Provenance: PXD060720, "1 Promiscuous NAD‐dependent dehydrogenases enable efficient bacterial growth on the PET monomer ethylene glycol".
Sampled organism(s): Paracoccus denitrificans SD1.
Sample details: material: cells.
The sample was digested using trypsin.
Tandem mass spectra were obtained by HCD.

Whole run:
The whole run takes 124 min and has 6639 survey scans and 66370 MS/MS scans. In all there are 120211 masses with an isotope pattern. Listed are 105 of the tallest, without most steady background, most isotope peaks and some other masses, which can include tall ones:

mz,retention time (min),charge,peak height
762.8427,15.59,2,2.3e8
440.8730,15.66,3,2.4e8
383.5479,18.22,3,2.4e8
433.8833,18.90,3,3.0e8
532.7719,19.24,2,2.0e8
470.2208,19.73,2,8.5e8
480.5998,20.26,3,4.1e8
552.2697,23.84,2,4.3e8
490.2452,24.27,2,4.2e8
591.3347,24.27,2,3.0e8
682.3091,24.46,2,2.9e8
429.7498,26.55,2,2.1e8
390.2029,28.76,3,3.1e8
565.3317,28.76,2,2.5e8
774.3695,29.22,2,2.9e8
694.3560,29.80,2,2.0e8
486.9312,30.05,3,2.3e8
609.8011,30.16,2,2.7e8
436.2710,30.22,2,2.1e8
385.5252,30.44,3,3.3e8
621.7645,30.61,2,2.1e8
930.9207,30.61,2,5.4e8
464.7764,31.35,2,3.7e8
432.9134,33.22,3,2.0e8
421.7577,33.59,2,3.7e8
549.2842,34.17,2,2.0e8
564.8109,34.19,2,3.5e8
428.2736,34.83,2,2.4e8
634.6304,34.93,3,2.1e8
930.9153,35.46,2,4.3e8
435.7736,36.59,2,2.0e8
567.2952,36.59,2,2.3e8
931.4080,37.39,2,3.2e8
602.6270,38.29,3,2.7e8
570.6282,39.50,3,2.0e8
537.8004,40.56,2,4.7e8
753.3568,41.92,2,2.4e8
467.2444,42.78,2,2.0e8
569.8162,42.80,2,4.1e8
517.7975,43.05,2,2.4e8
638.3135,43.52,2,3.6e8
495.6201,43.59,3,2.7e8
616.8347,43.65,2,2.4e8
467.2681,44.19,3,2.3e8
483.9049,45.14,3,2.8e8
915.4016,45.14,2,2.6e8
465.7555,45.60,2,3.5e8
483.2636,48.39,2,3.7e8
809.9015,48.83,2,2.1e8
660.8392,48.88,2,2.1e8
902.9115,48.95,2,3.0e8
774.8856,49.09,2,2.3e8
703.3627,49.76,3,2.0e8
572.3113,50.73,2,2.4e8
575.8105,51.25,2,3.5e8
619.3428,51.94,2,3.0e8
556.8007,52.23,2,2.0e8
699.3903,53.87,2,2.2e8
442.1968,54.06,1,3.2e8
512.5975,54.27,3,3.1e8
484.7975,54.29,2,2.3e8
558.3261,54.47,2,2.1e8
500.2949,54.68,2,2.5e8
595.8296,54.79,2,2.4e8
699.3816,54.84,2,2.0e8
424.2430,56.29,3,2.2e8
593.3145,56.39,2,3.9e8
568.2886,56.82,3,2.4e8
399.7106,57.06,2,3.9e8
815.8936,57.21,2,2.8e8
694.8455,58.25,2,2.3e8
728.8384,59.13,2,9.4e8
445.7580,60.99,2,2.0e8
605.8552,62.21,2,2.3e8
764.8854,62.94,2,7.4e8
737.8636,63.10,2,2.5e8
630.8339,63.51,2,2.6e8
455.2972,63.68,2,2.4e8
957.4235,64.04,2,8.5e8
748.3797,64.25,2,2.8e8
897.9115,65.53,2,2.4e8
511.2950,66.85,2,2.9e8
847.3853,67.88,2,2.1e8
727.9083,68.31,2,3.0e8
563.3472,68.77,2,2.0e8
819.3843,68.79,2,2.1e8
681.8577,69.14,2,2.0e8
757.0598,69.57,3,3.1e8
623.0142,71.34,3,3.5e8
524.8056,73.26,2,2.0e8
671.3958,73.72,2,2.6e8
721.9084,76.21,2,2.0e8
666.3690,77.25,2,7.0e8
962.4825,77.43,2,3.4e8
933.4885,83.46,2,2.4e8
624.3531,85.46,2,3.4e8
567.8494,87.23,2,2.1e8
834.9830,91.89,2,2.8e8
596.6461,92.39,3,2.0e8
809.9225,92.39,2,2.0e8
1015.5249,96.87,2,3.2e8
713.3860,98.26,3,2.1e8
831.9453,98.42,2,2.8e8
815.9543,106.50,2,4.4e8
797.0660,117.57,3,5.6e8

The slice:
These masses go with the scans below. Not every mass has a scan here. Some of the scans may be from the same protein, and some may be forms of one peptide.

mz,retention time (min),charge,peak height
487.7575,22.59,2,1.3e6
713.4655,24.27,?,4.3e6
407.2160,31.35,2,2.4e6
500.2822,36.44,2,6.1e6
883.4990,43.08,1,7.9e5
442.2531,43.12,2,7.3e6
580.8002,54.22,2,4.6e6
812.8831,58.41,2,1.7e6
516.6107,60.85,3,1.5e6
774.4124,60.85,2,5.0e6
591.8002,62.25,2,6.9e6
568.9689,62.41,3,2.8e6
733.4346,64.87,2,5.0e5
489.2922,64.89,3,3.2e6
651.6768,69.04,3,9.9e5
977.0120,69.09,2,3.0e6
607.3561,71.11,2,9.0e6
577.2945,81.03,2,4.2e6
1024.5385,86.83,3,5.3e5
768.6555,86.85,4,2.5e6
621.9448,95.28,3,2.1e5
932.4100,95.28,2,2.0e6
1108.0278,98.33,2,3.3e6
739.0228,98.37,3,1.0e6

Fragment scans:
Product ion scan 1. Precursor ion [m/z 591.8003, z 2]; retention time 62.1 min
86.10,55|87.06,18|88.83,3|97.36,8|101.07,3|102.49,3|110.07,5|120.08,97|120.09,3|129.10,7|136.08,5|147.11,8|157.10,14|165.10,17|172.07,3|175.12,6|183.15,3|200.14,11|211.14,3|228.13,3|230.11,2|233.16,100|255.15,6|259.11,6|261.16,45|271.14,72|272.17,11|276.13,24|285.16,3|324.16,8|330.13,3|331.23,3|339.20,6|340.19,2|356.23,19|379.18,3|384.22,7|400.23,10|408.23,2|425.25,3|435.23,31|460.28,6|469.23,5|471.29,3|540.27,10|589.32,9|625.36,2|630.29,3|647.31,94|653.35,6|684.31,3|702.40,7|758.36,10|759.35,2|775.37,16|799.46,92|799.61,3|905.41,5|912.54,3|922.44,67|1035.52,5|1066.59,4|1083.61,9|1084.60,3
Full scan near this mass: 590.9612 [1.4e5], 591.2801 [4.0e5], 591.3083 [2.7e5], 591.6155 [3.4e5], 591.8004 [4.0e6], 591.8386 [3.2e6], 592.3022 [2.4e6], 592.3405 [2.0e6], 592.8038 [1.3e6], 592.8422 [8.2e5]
Matched peaks: y1 = 175.12; y2 = 272.17; y3 = 435.23; y5 = 647.31; y5(2+) = 324.16; y6 = 775.37; y7 = 922.44; y8 = 1035.52; b2 = 261.16; b3 = 408.23; y2-NH3 = 255.15; y5-NH3 = 630.29; y6-H2O(2+) = 379.18; y7-NH3 = 905.41; a2 = 233.16; FQ internal = 276.13; immonium L/I = 86.10; immonium Q = 101.07; immonium F = 120.08; immonium Y = 136.08
Peptide call: FIFQPDYPR, almost certain
Source protein: Extracellular solute-binding protein, family 5 (Pden_1807, A1B310)
Looks chimeric with: VGNLPIEEALK (2+), giving y1 = 147.11; b2 = 157.10; b3 = 271.14; y3 = 331.23; b4 = 384.22; y4 = 460.28; y5 = 589.32; y6 = 702.40; y7 = 799.46; y8 = 912.54; y10 = 1083.61

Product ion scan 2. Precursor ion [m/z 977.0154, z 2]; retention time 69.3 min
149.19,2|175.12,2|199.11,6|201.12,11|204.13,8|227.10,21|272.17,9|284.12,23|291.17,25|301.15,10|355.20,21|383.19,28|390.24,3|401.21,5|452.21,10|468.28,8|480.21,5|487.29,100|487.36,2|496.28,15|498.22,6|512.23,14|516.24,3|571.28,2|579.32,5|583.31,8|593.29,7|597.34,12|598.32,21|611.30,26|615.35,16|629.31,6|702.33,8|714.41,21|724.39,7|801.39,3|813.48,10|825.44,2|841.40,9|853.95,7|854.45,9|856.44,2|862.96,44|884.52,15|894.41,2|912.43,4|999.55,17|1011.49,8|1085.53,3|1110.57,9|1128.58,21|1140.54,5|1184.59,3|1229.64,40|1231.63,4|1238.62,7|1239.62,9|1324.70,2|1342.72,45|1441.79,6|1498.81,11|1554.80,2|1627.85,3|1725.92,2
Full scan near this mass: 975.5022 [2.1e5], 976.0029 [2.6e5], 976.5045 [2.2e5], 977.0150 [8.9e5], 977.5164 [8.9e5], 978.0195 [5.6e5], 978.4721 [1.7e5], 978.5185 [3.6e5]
Matched peaks: y2 = 204.13; y3 = 291.17; y4 = 390.24; y5 = 487.29; y6 = 615.35; y7 = 714.41; y8 = 813.48; y9 = 884.52; y10 = 999.55; y11 = 1128.58; y12 = 1229.64; y13 = 1342.72; y14 = 1441.79; y15 = 1498.81; y16 = 1627.85; y17(2+) = 862.96; b5 = 512.23; b6 = 611.30; b7 = 724.39; b8 = 825.44; b11 = 1140.54; b12 = 1239.62; y6-H2O = 597.34; y6-NH3 = 598.32; y11-H2O = 1110.57; y17-H2O(2+) = 853.95; b6-H2O = 593.29; a2 = 201.12; a6 = 583.31; PE-CO internal = 199.11; PE internal = 227.10; PEG internal = 284.12; PEGV internal = 383.19; PEGVL internal = 496.28; y17-H2O(2+) 13C = 854.45
Peptide call: DLPEGVLTEDAVVQPVSGK, almost certain
Source protein: Extracellular solute-binding protein, family 5 (Pden_1807, A1B310)

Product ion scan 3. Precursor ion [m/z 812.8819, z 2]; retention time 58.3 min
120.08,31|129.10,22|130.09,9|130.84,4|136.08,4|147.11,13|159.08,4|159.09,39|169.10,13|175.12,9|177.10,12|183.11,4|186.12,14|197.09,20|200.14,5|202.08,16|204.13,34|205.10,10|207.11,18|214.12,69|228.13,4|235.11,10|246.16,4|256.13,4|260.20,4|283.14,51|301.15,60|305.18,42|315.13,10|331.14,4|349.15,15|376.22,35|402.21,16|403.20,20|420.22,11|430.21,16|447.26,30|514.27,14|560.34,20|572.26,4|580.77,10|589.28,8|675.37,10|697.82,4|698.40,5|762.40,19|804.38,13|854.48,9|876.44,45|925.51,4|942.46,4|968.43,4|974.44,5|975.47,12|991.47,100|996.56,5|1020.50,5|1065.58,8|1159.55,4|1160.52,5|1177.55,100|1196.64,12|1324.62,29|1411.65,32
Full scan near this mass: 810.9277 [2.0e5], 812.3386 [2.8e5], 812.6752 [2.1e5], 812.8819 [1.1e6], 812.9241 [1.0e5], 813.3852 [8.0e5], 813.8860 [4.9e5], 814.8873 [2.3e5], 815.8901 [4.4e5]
Matched peaks: y1 = 147.11; y2 = 204.13; y3 = 305.18; y4 = 376.22; y5 = 447.26; y6 = 560.34; y7 = 675.37; y8 = 762.40; y9 = 876.44; y10 = 991.47; y11 = 1177.55; y11(2+) = 589.28; y12 = 1324.62; y13 = 1411.65; b2 = 214.12; b3 = 301.15; y1-H2O = 129.10; y1-NH3 = 130.09; y10-NH3 = 974.44; y11-NH3 = 1160.52; y11-NH3(2+) = 580.77; b2-NH3 = 197.09; b3-H2O = 283.14; b4-H2O = 430.21; a2 = 186.12; NS internal = 202.08; SF-CO internal = 207.11; SF internal = 235.11; NSF-H2O internal = 331.14; NSF internal = 349.15; immonium F = 120.08; immonium W = 159.09
Peptide call: VNSFWDNSDLAATGK, almost certain
Source protein: Extracellular solute-binding protein, family 5 (Pden_1807, A1B310)

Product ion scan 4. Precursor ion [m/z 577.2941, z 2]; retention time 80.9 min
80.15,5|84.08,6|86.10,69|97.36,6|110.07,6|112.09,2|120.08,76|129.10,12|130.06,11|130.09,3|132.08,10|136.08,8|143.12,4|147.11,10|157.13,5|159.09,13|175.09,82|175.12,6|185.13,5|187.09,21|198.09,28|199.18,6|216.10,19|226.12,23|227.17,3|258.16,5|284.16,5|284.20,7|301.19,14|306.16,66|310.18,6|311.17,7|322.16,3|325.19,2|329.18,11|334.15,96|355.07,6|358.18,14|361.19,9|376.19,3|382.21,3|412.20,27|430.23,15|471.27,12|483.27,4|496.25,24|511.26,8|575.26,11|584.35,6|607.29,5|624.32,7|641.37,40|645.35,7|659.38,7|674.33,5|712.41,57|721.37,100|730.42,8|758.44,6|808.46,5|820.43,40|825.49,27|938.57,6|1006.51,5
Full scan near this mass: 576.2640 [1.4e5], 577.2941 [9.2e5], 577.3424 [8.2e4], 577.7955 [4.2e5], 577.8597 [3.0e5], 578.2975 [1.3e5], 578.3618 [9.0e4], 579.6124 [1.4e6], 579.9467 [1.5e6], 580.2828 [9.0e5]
Matched peaks: y1 = 147.11; y2 = 310.18; y3 = 496.25; y5 = 721.37; y5(2+) = 361.19; y6 = 820.43; y7 = 1006.51; b2 = 334.15; y1-H2O = 129.10; y1-NH3 = 130.09; y4-NH3 = 607.29; a2 = 306.16; PQ internal = 226.12; VPQ internal = 325.19; PQW internal = 412.20; WVPQ internal = 511.26; PQWY internal = 575.26; immonium K-NH3 = 84.08; immonium F = 120.08; immonium Y = 136.08; immonium W = 159.09
Peptide call: FWVPQWYK, almost certain
Source protein: Extracellular solute-binding protein, family 5 (Pden_1807, A1B310)

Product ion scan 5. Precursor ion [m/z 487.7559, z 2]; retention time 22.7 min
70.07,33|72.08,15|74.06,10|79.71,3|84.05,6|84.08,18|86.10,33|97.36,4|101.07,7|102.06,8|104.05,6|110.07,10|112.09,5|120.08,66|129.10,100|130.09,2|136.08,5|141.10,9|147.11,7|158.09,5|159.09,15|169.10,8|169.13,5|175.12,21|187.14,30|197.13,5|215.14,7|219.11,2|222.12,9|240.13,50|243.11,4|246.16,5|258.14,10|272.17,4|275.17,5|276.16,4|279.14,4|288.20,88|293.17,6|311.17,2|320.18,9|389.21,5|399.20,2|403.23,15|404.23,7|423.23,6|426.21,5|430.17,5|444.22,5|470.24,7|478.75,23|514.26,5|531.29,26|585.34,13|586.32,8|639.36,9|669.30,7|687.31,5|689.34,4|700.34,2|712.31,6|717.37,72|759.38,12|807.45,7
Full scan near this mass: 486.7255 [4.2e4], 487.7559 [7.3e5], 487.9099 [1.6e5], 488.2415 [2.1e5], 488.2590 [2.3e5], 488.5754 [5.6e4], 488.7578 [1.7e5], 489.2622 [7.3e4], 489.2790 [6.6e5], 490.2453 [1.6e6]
Matched peaks: y1 = 175.12; y2 = 288.20; y3 = 403.23; y4 = 531.29; y5 = 717.37; y6(2+) = 423.23; b2 = 258.14; b3 = 444.22; b5 = 687.31; y1-NH3 = 158.09; y4-NH3 = 514.26; y5-NH3 = 700.34; b2-H2O = 240.13; b3-H2O = 426.21; b5-H2O = 669.30; a1 = 102.06; precursor-H2O(2+) = 478.75; WQD internal = 430.17; immonium E-H2O = 84.05; immonium K-NH3 = 84.08; immonium L/I = 86.10; immonium Q = 101.07; immonium R-NH3 = 112.09; immonium W = 159.09
Peptide call: EKWQDIR, almost certain
Source protein: Extracellular solute-binding protein, family 5 (Pden_1807, A1B310)

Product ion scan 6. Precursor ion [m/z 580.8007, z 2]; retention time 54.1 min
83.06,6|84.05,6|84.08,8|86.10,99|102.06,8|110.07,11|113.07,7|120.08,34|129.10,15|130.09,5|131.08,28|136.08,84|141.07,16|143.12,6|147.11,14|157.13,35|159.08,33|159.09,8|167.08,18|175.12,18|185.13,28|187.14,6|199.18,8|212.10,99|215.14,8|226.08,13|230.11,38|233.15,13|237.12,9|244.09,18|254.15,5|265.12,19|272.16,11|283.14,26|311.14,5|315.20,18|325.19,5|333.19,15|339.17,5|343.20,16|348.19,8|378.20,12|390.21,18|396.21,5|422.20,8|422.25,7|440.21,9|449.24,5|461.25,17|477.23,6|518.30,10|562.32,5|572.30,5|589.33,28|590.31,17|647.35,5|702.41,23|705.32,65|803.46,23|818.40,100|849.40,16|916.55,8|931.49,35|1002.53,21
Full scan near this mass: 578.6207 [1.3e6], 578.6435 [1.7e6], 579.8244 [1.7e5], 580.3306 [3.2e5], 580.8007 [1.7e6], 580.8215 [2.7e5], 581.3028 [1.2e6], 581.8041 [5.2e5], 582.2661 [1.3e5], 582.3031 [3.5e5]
Matched peaks: y1 = 147.11; y2 = 333.19; y3 = 390.21; y4 = 461.25; y6 = 705.32; y7 = 818.40; y8 = 931.49; y9 = 1002.53; b2 = 159.08; b3 = 230.11; b4 = 343.20; y1-H2O = 129.10; y1-NH3 = 130.09; b2-H2O = 141.07; b3-H2O = 212.10; b4-H2O = 325.19; a2 = 131.08; a4 = 315.20; AL-CO internal = 157.13; AL internal = 185.13; SAL-H2O internal = 254.15; SAL internal = 272.16; immonium E-H2O = 84.05; immonium K-NH3 = 84.08; immonium L/I = 86.10; immonium E = 102.06; immonium W = 159.09
Peptide call: ASALLDEAGWK, almost certain
Source protein: Extracellular solute-binding protein, family 5 (Pden_1807, A1B310)

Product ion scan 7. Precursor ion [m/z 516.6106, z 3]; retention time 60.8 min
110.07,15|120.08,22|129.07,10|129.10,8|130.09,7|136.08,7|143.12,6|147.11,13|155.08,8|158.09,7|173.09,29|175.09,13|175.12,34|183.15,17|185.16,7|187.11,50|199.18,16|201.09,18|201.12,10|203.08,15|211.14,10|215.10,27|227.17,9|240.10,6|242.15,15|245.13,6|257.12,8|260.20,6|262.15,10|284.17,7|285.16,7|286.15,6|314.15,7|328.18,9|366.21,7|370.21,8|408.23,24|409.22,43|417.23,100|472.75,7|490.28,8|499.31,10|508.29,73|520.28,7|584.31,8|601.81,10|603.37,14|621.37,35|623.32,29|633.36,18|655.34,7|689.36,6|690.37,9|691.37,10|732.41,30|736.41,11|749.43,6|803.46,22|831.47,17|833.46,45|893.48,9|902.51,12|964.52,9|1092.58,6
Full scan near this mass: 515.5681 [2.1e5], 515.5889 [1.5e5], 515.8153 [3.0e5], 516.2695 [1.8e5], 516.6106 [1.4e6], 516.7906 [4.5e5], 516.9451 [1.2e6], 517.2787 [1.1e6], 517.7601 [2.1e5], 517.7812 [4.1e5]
Matched peaks: y1 = 175.12; y2 = 262.15; y3 = 409.22; y4 = 508.29; y5 = 621.37; y6 = 749.43; y8 = 893.48; y9 = 964.52; y10 = 1092.58; b2 = 215.10; b3 = 328.18; b5 = 584.31; b6 = 655.34; y1-NH3 = 158.09; y2-NH3 = 245.13; y4-H2O = 490.28; y5-H2O = 603.37; y6-NH3 = 732.41; y6-H2O(2+) = 366.21; y11-H2O(2+) = 601.81; a2 = 187.11; AG internal = 129.07; IQ internal = 242.15; QQ internal = 257.12; IQQ internal = 370.21; immonium F = 120.08
Peptide call: DVIQQAGSQIVFSR, almost certain
Source protein: Extracellular solute-binding protein, family 5 (Pden_1807, A1B310)

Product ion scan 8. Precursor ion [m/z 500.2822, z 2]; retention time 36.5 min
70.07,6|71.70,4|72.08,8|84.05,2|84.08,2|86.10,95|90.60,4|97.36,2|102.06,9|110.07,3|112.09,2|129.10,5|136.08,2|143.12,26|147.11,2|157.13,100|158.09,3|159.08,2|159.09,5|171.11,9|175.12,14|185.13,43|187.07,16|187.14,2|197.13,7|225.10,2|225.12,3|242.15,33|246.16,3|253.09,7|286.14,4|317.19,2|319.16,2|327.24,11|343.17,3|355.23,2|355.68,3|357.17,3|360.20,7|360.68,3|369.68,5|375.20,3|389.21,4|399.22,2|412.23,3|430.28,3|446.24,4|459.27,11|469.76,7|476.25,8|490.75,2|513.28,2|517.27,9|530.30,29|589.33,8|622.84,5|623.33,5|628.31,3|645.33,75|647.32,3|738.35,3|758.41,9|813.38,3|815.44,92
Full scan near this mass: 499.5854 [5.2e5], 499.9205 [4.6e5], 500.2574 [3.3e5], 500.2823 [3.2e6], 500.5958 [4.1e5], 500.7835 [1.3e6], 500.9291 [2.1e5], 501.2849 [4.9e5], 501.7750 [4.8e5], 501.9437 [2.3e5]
Matched peaks: y1 = 175.12; y2 = 246.16; y3 = 360.20; y4 = 459.27; y5 = 530.30; y6 = 645.33; y7 = 758.41; y8 = 815.44; b2 = 185.13; b3 = 242.15; b4 = 355.23; y1-NH3 = 158.09; y3-NH3 = 343.17; y5-NH3 = 513.28; y6-NH3 = 628.31; a2 = 157.13; a4 = 327.24; LG-CO internal = 143.12; DA-CO internal = 159.08; LG internal = 171.11; DA internal = 187.07; GID internal = 286.14; GIDA internal = 357.17; LGID internal = 399.22; immonium V = 72.08; immonium L/I = 86.10; immonium R-NH3 = 112.09
Peptide call: ALGIDAVNAR, almost certain
Source protein: Extracellular solute-binding protein, family 5 (Pden_1807, A1B310)

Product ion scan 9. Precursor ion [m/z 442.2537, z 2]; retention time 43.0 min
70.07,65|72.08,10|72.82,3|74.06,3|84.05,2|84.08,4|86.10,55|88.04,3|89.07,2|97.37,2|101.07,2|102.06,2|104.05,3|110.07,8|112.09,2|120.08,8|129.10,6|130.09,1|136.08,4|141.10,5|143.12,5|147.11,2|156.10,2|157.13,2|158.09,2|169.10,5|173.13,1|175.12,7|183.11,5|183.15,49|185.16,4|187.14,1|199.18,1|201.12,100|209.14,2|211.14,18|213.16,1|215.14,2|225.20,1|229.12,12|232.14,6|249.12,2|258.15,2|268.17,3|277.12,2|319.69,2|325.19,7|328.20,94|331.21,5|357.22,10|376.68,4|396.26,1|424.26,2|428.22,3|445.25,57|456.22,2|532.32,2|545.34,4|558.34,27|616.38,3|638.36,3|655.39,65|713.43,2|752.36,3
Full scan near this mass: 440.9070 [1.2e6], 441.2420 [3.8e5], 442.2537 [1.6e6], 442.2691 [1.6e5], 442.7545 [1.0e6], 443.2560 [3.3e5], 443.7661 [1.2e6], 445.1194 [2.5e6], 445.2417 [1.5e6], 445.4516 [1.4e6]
Matched peaks: y1 = 175.12; y2 = 232.14; y3 = 331.21; y4 = 445.25; y5 = 558.34; y6 = 655.39; y6(2+) = 328.20; b2 = 229.12; y1-NH3 = 158.09; y6-NH3 = 638.36; y6-NH3(2+) = 319.69; a1 = 88.04; a2 = 201.12; LP-CO internal = 183.15; LP internal = 211.14; PIN internal = 325.19; PINV internal = 424.26; immonium P = 70.07; immonium V = 72.08; immonium L/I = 86.10; immonium R-NH3 = 112.09
Peptide call: DLPINVGR, almost certain
Source protein: Extracellular solute-binding protein, family 5 (Pden_1807, A1B310)

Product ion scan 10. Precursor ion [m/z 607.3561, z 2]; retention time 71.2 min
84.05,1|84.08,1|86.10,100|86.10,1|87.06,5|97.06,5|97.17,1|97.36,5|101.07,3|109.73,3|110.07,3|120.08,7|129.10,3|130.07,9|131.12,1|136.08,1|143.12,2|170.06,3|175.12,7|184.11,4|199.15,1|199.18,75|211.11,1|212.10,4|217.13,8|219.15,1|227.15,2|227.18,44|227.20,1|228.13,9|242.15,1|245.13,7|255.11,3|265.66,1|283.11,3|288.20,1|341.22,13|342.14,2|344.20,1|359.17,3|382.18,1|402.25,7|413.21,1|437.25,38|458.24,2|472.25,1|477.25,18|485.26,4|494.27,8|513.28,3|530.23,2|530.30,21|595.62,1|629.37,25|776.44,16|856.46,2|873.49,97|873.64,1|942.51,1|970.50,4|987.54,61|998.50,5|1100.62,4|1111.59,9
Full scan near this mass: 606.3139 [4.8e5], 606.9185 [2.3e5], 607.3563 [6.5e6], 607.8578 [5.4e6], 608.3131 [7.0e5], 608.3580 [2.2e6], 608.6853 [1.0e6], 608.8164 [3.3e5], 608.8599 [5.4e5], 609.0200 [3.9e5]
Matched peaks: y1 = 175.12; y2 = 288.20; y3 = 402.25; y4 = 530.30; y5 = 629.37; y6 = 776.44; y7 = 873.49; y7(2+) = 437.25; y8 = 987.54; y8(2+) = 494.27; y9 = 1100.62; b2 = 227.18; b3 = 341.22; y4-NH3 = 513.28; a2 = 199.18; NP-CO internal = 184.11; NP internal = 212.10; PF-CO internal = 217.13; IN internal = 228.13; PF internal = 245.13; PFV internal = 344.20; NPF internal = 359.17; NPFV internal = 458.24; INPF internal = 472.25; immonium Q-NH3 = 84.05; immonium L/I = 86.10; immonium N = 87.06; immonium Q = 101.07; immonium F = 120.08
Peptide call: IINPFVQNLR, almost certain
Source protein: Extracellular solute-binding protein, family 5 (Pden_1807, A1B310)

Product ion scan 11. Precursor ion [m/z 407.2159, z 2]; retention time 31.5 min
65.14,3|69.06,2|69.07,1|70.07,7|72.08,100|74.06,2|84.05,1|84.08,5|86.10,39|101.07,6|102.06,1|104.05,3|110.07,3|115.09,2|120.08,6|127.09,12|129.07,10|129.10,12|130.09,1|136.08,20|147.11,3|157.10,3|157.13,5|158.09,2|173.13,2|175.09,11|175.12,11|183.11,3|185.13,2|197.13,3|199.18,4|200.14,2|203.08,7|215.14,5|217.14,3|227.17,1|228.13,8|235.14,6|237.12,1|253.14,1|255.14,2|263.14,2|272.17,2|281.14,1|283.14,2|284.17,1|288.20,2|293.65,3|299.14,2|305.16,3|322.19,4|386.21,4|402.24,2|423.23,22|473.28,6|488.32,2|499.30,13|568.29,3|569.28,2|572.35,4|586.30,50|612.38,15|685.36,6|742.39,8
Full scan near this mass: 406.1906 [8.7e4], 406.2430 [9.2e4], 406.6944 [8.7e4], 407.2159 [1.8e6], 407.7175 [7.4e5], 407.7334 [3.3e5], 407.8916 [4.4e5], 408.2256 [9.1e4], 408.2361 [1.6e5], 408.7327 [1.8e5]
Matched peaks: y1 = 175.12; y2 = 322.19; y3 = 423.23; y4 = 586.30; y4(2+) = 293.65; y5 = 685.36; y6 = 742.39; b2 = 129.07; b3 = 228.13; y1-NH3 = 158.09; y2-NH3 = 305.16; y4-H2O = 568.29; y4-NH3 = 569.28; a2 = 101.07; a3 = 200.14; GV-CO internal = 129.10; GV internal = 157.10; VY-CO internal = 235.14; VY internal = 263.14; immonium V = 72.08; immonium T = 74.06; immonium F = 120.08; immonium Y = 136.08
Peptide call: AGVYTFR, almost certain
Source protein: Extracellular solute-binding protein, family 5 (Pden_1807, A1B310)

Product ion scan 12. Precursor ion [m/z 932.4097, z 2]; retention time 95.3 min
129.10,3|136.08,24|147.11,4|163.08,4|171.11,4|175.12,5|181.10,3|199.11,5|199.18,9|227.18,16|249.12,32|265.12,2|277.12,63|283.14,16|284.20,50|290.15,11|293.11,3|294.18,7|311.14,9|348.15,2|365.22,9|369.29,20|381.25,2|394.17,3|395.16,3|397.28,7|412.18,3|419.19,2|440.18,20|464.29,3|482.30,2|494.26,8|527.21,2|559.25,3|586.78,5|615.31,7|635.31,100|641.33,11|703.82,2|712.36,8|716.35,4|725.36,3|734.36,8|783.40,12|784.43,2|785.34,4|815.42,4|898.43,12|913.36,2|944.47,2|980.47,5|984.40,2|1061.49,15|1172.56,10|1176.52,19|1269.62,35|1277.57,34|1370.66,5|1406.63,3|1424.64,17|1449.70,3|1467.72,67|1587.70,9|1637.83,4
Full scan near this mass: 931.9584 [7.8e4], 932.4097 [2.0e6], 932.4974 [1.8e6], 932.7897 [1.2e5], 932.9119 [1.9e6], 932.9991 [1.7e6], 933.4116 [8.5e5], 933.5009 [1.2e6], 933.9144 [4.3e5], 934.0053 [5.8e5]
Matched peaks: y1 = 147.11; y2 = 294.18; y3 = 365.22; y4 = 494.26; y5 = 641.33; y6 = 712.36; y7 = 783.40; y8 = 898.43; y9 = 1061.49; y10 = 1176.52; y11 = 1277.57; y12 = 1424.64; y13 = 1587.70; b2 = 277.12; b3 = 440.18; y1-H2O = 129.10; y12-H2O = 1406.63; y12-H2O(2+) = 703.82; y13-H2O(2+) = 785.34; a2 = 249.12; a3 = 412.18; EY-CO internal = 265.12; YF-CO internal = 283.14; EY internal = 293.11; YF internal = 311.14; AFE internal = 348.15; AAFE internal = 419.19; YFTD internal = 527.21; immonium Y = 136.08
Peptide call: FEYFTDYDAAFEAFK, almost certain
Source protein: Extracellular solute-binding protein, family 5 (Pden_1807, A1B310)
Looks chimeric with: ILGLPTPPMEVTPLDDR (2+), giving y1 = 175.12; b2 = 227.18; b3 = 284.20; y2 = 290.15; b4 = 397.28; y5 = 615.31; y6 = 716.35; y7 = 815.42; y8 = 944.47; y10 = 1172.56; y11 = 1269.62; y12 = 1370.66; y13 = 1467.72; y15 = 1637.83

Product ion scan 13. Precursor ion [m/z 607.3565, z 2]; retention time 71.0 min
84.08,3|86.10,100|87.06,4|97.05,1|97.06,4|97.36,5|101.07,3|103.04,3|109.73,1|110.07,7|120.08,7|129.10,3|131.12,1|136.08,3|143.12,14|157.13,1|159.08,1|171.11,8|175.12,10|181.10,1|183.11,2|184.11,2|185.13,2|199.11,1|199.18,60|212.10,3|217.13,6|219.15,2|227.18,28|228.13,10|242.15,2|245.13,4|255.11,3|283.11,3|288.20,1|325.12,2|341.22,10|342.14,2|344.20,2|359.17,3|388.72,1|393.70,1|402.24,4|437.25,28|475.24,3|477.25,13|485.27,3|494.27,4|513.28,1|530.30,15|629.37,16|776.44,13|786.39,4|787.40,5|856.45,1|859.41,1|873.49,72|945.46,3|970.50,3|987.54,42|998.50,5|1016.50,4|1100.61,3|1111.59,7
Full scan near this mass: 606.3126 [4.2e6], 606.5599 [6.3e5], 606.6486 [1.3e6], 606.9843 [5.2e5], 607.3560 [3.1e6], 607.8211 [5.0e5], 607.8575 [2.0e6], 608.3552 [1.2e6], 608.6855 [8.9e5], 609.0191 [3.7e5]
Same precursor as scan 10 and at about the same time. Shared peaks include scan 10's y4, y5, y6, y7, y7(2+), y8, y8(2+) and y9.
Matched peaks: y1 = 175.12; y2 = 288.20; y3 = 402.24; y4 = 530.30; y5 = 629.37; y6 = 776.44; y6(2+) = 388.72; y7 = 873.49; y7(2+) = 437.25; y8 = 987.54; y8(2+) = 494.27; y9 = 1100.61; b2 = 227.18; b3 = 341.22; y4-NH3 = 513.28; y8-NH3 = 970.50; a2 = 199.18; NP-CO internal = 184.11; NP internal = 212.10; PF-CO internal = 217.13; IN internal = 228.13; PF internal = 245.13; PFV internal = 344.20; NPF internal = 359.17; immonium L/I = 86.10; immonium N = 87.06; immonium Q = 101.07; immonium F = 120.08
Peptide call: IINPFVQNLR, almost certain
Source protein: Extracellular solute-binding protein, family 5 (Pden_1807, A1B310)

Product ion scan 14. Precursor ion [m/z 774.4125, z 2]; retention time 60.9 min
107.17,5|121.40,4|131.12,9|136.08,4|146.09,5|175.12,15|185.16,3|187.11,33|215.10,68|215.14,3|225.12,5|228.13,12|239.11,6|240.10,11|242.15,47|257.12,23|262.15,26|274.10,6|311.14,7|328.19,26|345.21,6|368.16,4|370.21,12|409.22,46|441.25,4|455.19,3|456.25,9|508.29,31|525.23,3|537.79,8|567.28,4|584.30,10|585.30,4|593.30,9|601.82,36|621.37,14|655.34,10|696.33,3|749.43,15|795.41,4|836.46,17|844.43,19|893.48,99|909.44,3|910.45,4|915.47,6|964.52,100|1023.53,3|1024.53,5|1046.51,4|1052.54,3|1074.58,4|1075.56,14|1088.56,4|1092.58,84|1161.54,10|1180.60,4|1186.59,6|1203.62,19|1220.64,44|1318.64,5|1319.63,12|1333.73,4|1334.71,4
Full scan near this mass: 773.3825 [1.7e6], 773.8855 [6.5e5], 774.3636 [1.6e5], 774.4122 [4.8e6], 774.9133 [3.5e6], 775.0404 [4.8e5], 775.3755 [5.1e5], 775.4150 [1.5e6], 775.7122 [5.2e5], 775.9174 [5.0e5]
Same neutral mass as scan 7, in a different charge state and at about the same time. The peaks in common include scan 7's y2, y3, y4, y5, y6, y8, y9 and y10.
Matched peaks: y1 = 175.12; y2 = 262.15; y3 = 409.22; y4 = 508.29; y5 = 621.37; y6 = 749.43; y7 = 836.46; y8 = 893.48; y9 = 964.52; y10 = 1092.58; y11 = 1220.64; y12 = 1333.73; b2 = 215.10; b3 = 328.19; b4 = 456.25; b5 = 584.30; b6 = 655.34; y10-H2O = 1074.58; y10-NH3 = 1075.56; y10-H2O(2+) = 537.79; y11-NH3 = 1203.62; y11-H2O(2+) = 601.82; b5-NH3 = 567.28; b9-H2O = 909.44; a2 = 187.11; IQ internal = 242.15; QQ internal = 257.12; IQQ internal = 370.21; IQQA internal = 441.25
Peptide call: DVIQQAGSQIVFSR, almost certain
Source protein: Extracellular solute-binding protein, family 5 (Pden_1807, A1B310)

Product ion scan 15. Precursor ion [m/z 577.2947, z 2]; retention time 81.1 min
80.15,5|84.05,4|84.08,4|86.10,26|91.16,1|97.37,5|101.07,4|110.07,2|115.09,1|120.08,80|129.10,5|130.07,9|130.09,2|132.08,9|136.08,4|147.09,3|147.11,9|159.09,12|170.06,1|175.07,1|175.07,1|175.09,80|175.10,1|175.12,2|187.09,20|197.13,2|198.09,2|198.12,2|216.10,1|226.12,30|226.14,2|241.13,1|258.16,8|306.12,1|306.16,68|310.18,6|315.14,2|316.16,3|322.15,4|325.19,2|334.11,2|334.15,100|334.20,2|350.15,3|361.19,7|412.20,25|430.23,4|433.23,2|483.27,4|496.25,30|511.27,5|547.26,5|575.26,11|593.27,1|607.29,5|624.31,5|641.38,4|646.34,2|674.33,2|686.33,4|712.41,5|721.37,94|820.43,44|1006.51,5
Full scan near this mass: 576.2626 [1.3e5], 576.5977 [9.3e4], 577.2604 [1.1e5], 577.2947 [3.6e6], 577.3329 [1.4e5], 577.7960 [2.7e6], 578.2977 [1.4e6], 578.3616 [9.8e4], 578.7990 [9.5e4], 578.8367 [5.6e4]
The same precursor as scan 4 and at about the same time. Shared peaks include scan 4's b2, y1, y2, y3, y5, y5(2+), y6 and y7.
Matched peaks: y1 = 147.11; y2 = 310.18; y3 = 496.25; y4 = 624.31; y5 = 721.37; y5(2+) = 361.19; y6 = 820.43; y7 = 1006.51; b2 = 334.15; b3 = 433.23; y1-H2O = 129.10; y1-NH3 = 130.09; y4-NH3 = 607.29; a2 = 306.16; VP internal = 197.13; PQ-CO internal = 198.12; PQ internal = 226.12; QW internal = 315.14; WY-CO internal = 322.15; VPQ internal = 325.19; WY internal = 350.15; PQW internal = 412.20; WVPQ internal = 511.27; PQWY internal = 575.26; immonium Q-NH3 = 84.05; immonium K-NH3 = 84.08; immonium Q = 101.07; immonium F = 120.08; immonium Y = 136.08; immonium W = 159.09
Peptide call: FWVPQWYK, almost certain
Source protein: Extracellular solute-binding protein, family 5 (Pden_1807, A1B310)

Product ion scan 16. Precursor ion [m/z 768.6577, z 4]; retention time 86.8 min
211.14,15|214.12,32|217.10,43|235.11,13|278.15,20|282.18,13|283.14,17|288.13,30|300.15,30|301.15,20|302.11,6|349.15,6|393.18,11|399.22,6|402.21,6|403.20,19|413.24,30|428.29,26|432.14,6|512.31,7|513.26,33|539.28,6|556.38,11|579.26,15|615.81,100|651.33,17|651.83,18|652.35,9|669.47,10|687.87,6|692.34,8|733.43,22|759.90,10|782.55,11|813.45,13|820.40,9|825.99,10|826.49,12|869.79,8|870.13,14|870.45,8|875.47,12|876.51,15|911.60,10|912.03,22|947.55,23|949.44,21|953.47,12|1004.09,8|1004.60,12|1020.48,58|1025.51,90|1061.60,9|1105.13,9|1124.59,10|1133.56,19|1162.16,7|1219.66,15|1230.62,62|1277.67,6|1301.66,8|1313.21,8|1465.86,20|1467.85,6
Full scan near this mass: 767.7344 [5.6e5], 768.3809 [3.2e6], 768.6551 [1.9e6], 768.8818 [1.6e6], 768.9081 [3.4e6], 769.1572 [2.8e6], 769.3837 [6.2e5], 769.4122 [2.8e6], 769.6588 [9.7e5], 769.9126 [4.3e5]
Matched peaks: y4 = 428.29; y5 = 556.38; y6 = 669.47; y7 = 782.55; y8 = 911.60; y14 = 1465.86; y14(2+) = 733.43; y16(2+) = 825.99; y17(2+) = 876.51; y18(2+) = 912.03; y19(2+) = 947.55; y20(2+) = 1004.09; y21(2+) = 1061.60; y22(2+) = 1105.13; y23(2+) = 1162.16; y24(2+) = 1219.66; y24(3+) = 813.45; y25(3+) = 875.47; b2 = 214.12; b3 = 301.15; b3-H2O = 283.14; PLA internal = 282.18; DLA internal = 300.15; NSF internal = 349.15; DNSD internal = 432.14; y16(2+) 13C = 826.49; y20(2+) 13C = 1004.60
Peptide call: VNSFWDNSDLAATGKPSGAELELLKPLAK, almost certain
Source protein: Extracellular solute-binding protein, family 5 (Pden_1807, A1B310)
Looks chimeric with: FSAPIAEQIWDMK (2+), giving b2 = 235.11; y2 = 278.15; y3 = 393.18; b4 = 403.20; y4 = 579.26; y5 = 692.34; y6 = 820.40; y7 = 949.44; y8 = 1020.48; y9 = 1133.56; y10 = 1230.62; y11 = 1301.66

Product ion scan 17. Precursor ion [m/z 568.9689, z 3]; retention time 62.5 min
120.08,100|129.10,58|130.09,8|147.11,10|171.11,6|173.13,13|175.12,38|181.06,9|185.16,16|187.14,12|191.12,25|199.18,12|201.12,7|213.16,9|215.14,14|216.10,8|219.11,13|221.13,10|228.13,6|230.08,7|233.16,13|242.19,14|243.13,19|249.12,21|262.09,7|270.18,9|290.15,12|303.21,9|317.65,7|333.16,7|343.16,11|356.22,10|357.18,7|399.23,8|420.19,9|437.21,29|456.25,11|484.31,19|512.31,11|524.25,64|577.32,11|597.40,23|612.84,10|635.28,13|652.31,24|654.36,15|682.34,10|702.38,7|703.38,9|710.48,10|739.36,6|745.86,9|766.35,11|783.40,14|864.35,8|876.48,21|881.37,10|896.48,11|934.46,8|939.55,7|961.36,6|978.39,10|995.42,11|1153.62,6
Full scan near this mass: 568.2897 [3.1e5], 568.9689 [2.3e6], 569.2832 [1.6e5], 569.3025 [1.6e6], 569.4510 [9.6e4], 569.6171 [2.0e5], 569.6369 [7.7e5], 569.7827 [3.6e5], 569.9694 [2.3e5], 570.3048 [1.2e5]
Matched peaks: y1 = 175.12; y2 = 290.15; y3 = 437.21; y3(2+) = 219.11; y4 = 524.25; y5 = 652.31; y6 = 766.35; y7 = 881.37; y8 = 995.42; b2 = 242.19; b4 = 484.31; b5 = 597.40; b6 = 710.48; b8 = 939.55; y3-NH3 = 420.19; y5-NH3 = 635.28; y5-H2O(2+) = 317.65; y7-NH3 = 864.35; y8-NH3 = 978.39; LE-CO internal = 215.14; QS internal = 216.10; LN internal = 228.13; ND internal = 230.08; LE internal = 243.13; LND internal = 343.16; LEI internal = 356.22; ILND internal = 456.25; immonium F = 120.08
Peptide call: LKLEILNDNQSFDR, almost certain
Source protein: Extracellular solute-binding protein, family 5 (Pden_1807, A1B310)

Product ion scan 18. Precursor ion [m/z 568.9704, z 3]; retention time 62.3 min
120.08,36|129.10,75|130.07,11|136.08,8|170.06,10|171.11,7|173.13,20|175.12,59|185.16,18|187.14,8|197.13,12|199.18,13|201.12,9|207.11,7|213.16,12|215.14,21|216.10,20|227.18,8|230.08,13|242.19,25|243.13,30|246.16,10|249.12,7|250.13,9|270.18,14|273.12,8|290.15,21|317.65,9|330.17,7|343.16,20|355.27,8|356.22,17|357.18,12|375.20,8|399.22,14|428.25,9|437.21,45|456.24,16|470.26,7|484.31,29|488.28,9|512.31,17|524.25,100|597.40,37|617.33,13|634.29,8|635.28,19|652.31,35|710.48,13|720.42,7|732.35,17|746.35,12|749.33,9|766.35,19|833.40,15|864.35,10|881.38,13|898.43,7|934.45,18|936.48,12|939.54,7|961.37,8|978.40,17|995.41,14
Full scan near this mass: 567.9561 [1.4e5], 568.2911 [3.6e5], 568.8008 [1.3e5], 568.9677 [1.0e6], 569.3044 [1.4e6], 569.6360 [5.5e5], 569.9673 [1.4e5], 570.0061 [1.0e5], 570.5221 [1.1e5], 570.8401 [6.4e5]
The same precursor as scan 17 and at about the same time. Recurring here: that scan's y1, y2, y3, y4, y5, y6, y7 and y8.
Matched peaks: y1 = 175.12; y2 = 290.15; y3 = 437.21; y4 = 524.25; y5 = 652.31; y6 = 766.35; y7 = 881.38; y8 = 995.41; y12(2+) = 732.35; b2 = 242.19; b3 = 355.27; b4 = 484.31; b5 = 597.40; b6 = 710.48; b8 = 939.54; y2-NH3 = 273.12; y5-H2O = 634.29; y5-NH3 = 635.28; y5-H2O(2+) = 317.65; y6-NH3 = 749.33; y7-NH3 = 864.35; y8-NH3 = 978.40; IL-CO internal = 199.18; LE-CO internal = 215.14; QS internal = 216.10; IL internal = 227.18; ND internal = 230.08; LE internal = 243.13; LND internal = 343.16; LEI internal = 356.22; ILND internal = 456.24; EILN internal = 470.26; immonium F = 120.08
Peptide call: LKLEILNDNQSFDR, almost certain
Source protein: Extracellular solute-binding protein, family 5 (Pden_1807, A1B310)

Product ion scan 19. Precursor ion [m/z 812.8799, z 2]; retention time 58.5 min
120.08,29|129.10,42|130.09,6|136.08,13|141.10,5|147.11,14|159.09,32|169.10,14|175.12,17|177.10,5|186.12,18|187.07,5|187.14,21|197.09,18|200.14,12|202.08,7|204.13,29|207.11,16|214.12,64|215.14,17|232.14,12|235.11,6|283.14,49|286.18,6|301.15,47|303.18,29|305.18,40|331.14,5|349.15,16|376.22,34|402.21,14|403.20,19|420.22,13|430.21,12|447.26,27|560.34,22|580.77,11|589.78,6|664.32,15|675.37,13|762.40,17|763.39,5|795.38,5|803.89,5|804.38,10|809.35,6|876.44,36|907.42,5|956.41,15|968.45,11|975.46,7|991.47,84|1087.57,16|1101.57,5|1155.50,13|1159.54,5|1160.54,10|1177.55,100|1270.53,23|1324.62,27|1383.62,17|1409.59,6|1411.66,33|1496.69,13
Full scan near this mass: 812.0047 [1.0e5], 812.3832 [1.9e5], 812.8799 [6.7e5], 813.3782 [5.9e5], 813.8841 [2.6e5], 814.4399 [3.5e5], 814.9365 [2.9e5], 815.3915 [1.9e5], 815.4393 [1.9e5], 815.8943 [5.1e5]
Same precursor as scan 3 and at about the same time. The peaks in common include scan 3's y6, y7, y8, y9, y10, y11, y12 and y13.
Matched peaks: y1 = 147.11; y2 = 204.13; y3 = 305.18; y4 = 376.22; y5 = 447.26; y6 = 560.34; y7 = 675.37; y8 = 762.40; y9 = 876.44; y10 = 991.47; y11 = 1177.55; y12 = 1324.62; y13 = 1411.66; b2 = 214.12; b3 = 301.15; y1-H2O = 129.10; y1-NH3 = 130.09; y11-H2O = 1159.54; y11-NH3(2+) = 580.77; b2-NH3 = 197.09; b3-H2O = 283.14; b4-H2O = 430.21; a2 = 186.12; precursor-NH3(2+) = 804.38; NS internal = 202.08; SF-CO internal = 207.11; SF internal = 235.11; NSF-H2O internal = 331.14; NSF internal = 349.15; immonium F = 120.08; immonium W = 159.09
Peptide call: VNSFWDNSDLAATGK, almost certain
Source protein: Extracellular solute-binding protein, family 5 (Pden_1807, A1B310)

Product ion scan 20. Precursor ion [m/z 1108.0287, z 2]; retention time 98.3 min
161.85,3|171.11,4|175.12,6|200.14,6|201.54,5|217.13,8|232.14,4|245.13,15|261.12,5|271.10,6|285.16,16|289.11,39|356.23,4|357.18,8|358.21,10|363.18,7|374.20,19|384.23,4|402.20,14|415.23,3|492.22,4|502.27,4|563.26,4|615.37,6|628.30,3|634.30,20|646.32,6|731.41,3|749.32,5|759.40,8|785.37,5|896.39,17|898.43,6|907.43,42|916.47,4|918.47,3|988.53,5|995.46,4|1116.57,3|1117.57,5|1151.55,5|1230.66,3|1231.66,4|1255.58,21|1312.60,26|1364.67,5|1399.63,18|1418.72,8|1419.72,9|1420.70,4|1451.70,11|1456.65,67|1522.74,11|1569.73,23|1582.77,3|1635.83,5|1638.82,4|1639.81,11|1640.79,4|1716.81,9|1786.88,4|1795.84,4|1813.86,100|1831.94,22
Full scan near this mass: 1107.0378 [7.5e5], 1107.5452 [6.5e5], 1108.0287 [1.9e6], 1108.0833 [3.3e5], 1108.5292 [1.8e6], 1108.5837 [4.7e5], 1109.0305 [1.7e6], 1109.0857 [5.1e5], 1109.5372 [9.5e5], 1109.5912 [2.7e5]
Matched peaks: y1 = 175.12; y2 = 232.14; y3 = 363.18; y4 = 492.22; y5 = 563.26; y6 = 634.30; y7 = 749.32; y8 = 896.39; y9 = 995.46; y11 = 1255.58; y12 = 1312.60; y13 = 1399.63; y14 = 1456.65; y15 = 1569.73; y15(2+) = 785.37; y16 = 1716.81; y17 = 1813.86; y17(2+) = 907.43; b3 = 289.11; b4 = 402.20; b6 = 646.32; b7 = 759.40; y17-H2O = 1795.84; y17-H2O(2+) = 898.43; b3-H2O = 271.10; a3 = 261.12; a4 = 374.20; a7 = 731.41; LG internal = 171.11; PF-CO internal = 217.13; PF internal = 245.13; IPF internal = 358.21; PFLG internal = 415.23; PFLGS internal = 502.27
Peptide call: SSNIPFLGSGPYVFDAAEMGR, almost certain
Source protein: Extracellular solute-binding protein, family 5 (Pden_1807, A1B310)

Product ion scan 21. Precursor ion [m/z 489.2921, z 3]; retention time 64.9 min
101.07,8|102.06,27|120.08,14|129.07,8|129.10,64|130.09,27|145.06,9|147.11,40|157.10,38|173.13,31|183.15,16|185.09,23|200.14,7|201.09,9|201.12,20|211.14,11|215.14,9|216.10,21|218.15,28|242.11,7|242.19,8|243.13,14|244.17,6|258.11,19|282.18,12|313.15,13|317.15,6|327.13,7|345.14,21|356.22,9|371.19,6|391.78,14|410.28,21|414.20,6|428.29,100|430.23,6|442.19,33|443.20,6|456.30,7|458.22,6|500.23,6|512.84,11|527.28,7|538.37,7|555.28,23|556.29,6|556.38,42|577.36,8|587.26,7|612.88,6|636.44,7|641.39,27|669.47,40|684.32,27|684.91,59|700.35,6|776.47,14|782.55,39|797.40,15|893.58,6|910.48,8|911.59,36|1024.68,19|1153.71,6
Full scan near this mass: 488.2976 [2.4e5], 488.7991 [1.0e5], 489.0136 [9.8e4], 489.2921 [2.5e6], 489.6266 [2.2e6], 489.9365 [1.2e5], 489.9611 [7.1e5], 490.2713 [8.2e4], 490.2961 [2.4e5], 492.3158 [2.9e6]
Relative to scan 16, this peptide measures about 1605.75 Da lighter. The peaks in common include scan 16's y4, y5, y6, y7 and y8.
Matched peaks: y1 = 147.11; y2 = 218.15; y4 = 428.29; y5 = 556.38; y6 = 669.47; y7 = 782.55; y7(2+) = 391.78; y8 = 911.59; y8(2+) = 456.30; y9 = 1024.68; y9(2+) = 512.84; y10(2+) = 577.36; y11(2+) = 612.88; y12(2+) = 641.39; y13(2+) = 684.91; b2 = 185.09; b3 = 242.11; b4 = 313.15; b5 = 442.19; b6 = 555.28; b7 = 684.32; b8 = 797.40; b9 = 910.48; y1-H2O = 129.10; y1-NH3 = 130.09; y2-H2O = 200.14; y2-NH3 = 201.12; y4-H2O = 410.28; y8-H2O = 893.58; a2 = 157.10; a5 = 414.20; a6 = 527.28; GA-CO internal = 101.07; GA internal = 129.07; SG internal = 145.06; PL-CO internal = 183.15; AE internal = 201.09; PL internal = 211.14; EL-CO internal = 215.14; SGA internal = 216.10; LK internal = 242.19; EL internal = 243.13; GAE internal = 258.11; PLA internal = 282.18; SGAE internal = 345.14; LEL internal = 356.22; GAEL internal = 371.19; immonium E = 102.06
Peptide call: PSGAELELLKPLAK, almost certain
Source protein: Extracellular solute-binding protein, family 5 (Pden_1807, A1B310)

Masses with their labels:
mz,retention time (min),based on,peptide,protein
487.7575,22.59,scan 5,EKWQDIR,"Extracellular solute-binding protein, family 5 (A1B310)"
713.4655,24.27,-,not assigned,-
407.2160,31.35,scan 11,AGVYTFR,"Extracellular solute-binding protein, family 5 (A1B310)"
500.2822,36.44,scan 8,ALGIDAVNAR,"Extracellular solute-binding protein, family 5 (A1B310)"
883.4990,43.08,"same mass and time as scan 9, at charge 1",DLPINVGR,"Extracellular solute-binding protein, family 5 (A1B310)"
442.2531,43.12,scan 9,DLPINVGR,"Extracellular solute-binding protein, family 5 (A1B310)"
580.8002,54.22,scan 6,ASALLDEAGWK,"Extracellular solute-binding protein, family 5 (A1B310)"
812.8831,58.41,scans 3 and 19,VNSFWDNSDLAATGK,"Extracellular solute-binding protein, family 5 (A1B310)"
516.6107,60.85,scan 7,DVIQQAGSQIVFSR,"Extracellular solute-binding protein, family 5 (A1B310)"
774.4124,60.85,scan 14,DVIQQAGSQIVFSR,"Extracellular solute-binding protein, family 5 (A1B310)"
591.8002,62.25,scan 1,FIFQPDYPR,"Extracellular solute-binding protein, family 5 (A1B310)"
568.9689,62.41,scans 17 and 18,LKLEILNDNQSFDR,"Extracellular solute-binding protein, family 5 (A1B310)"
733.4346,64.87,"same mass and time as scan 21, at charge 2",PSGAELELLKPLAK,"Extracellular solute-binding protein, family 5 (A1B310)"
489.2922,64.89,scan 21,PSGAELELLKPLAK,"Extracellular solute-binding protein, family 5 (A1B310)"
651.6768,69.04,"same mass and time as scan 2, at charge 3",DLPEGVLTEDAVVQPVSGK,"Extracellular solute-binding protein, family 5 (A1B310)"
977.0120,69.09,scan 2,DLPEGVLTEDAVVQPVSGK,"Extracellular solute-binding protein, family 5 (A1B310)"
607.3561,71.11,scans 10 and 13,IINPFVQNLR,"Extracellular solute-binding protein, family 5 (A1B310)"
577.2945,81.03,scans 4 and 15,FWVPQWYK,"Extracellular solute-binding protein, family 5 (A1B310)"
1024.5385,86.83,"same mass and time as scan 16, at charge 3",VNSFWDNSDLAATGKPSGAELELLKPLAK,"Extracellular solute-binding protein, family 5 (A1B310)"
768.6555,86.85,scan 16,VNSFWDNSDLAATGKPSGAELELLKPLAK,"Extracellular solute-binding protein, family 5 (A1B310)"
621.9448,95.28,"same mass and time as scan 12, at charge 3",FEYFTDYDAAFEAFK,"Extracellular solute-binding protein, family 5 (A1B310)"
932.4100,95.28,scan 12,FEYFTDYDAAFEAFK,"Extracellular solute-binding protein, family 5 (A1B310)"
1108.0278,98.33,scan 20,SSNIPFLGSGPYVFDAAEMGR,"Extracellular solute-binding protein, family 5 (A1B310)"
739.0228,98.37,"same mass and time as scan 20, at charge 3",SSNIPFLGSGPYVFDAAEMGR,"Extracellular solute-binding protein, family 5 (A1B310)"

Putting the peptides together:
- Scans 1, 2, 3, 4, 5, 6, 7, 8, 9, 10, 11, 12, 13, 14, 15, 16, 17, 18, 19, 20 and 21: 16 peptides of Extracellular solute-binding protein, family 5 (Pden_1807, A1B310). These scans cover residues 227-235, 237-250, 263-283, 297-304, 312-333, 378-384, 410-457, 468-478, 493-526 and 613-620 of its 665 residues.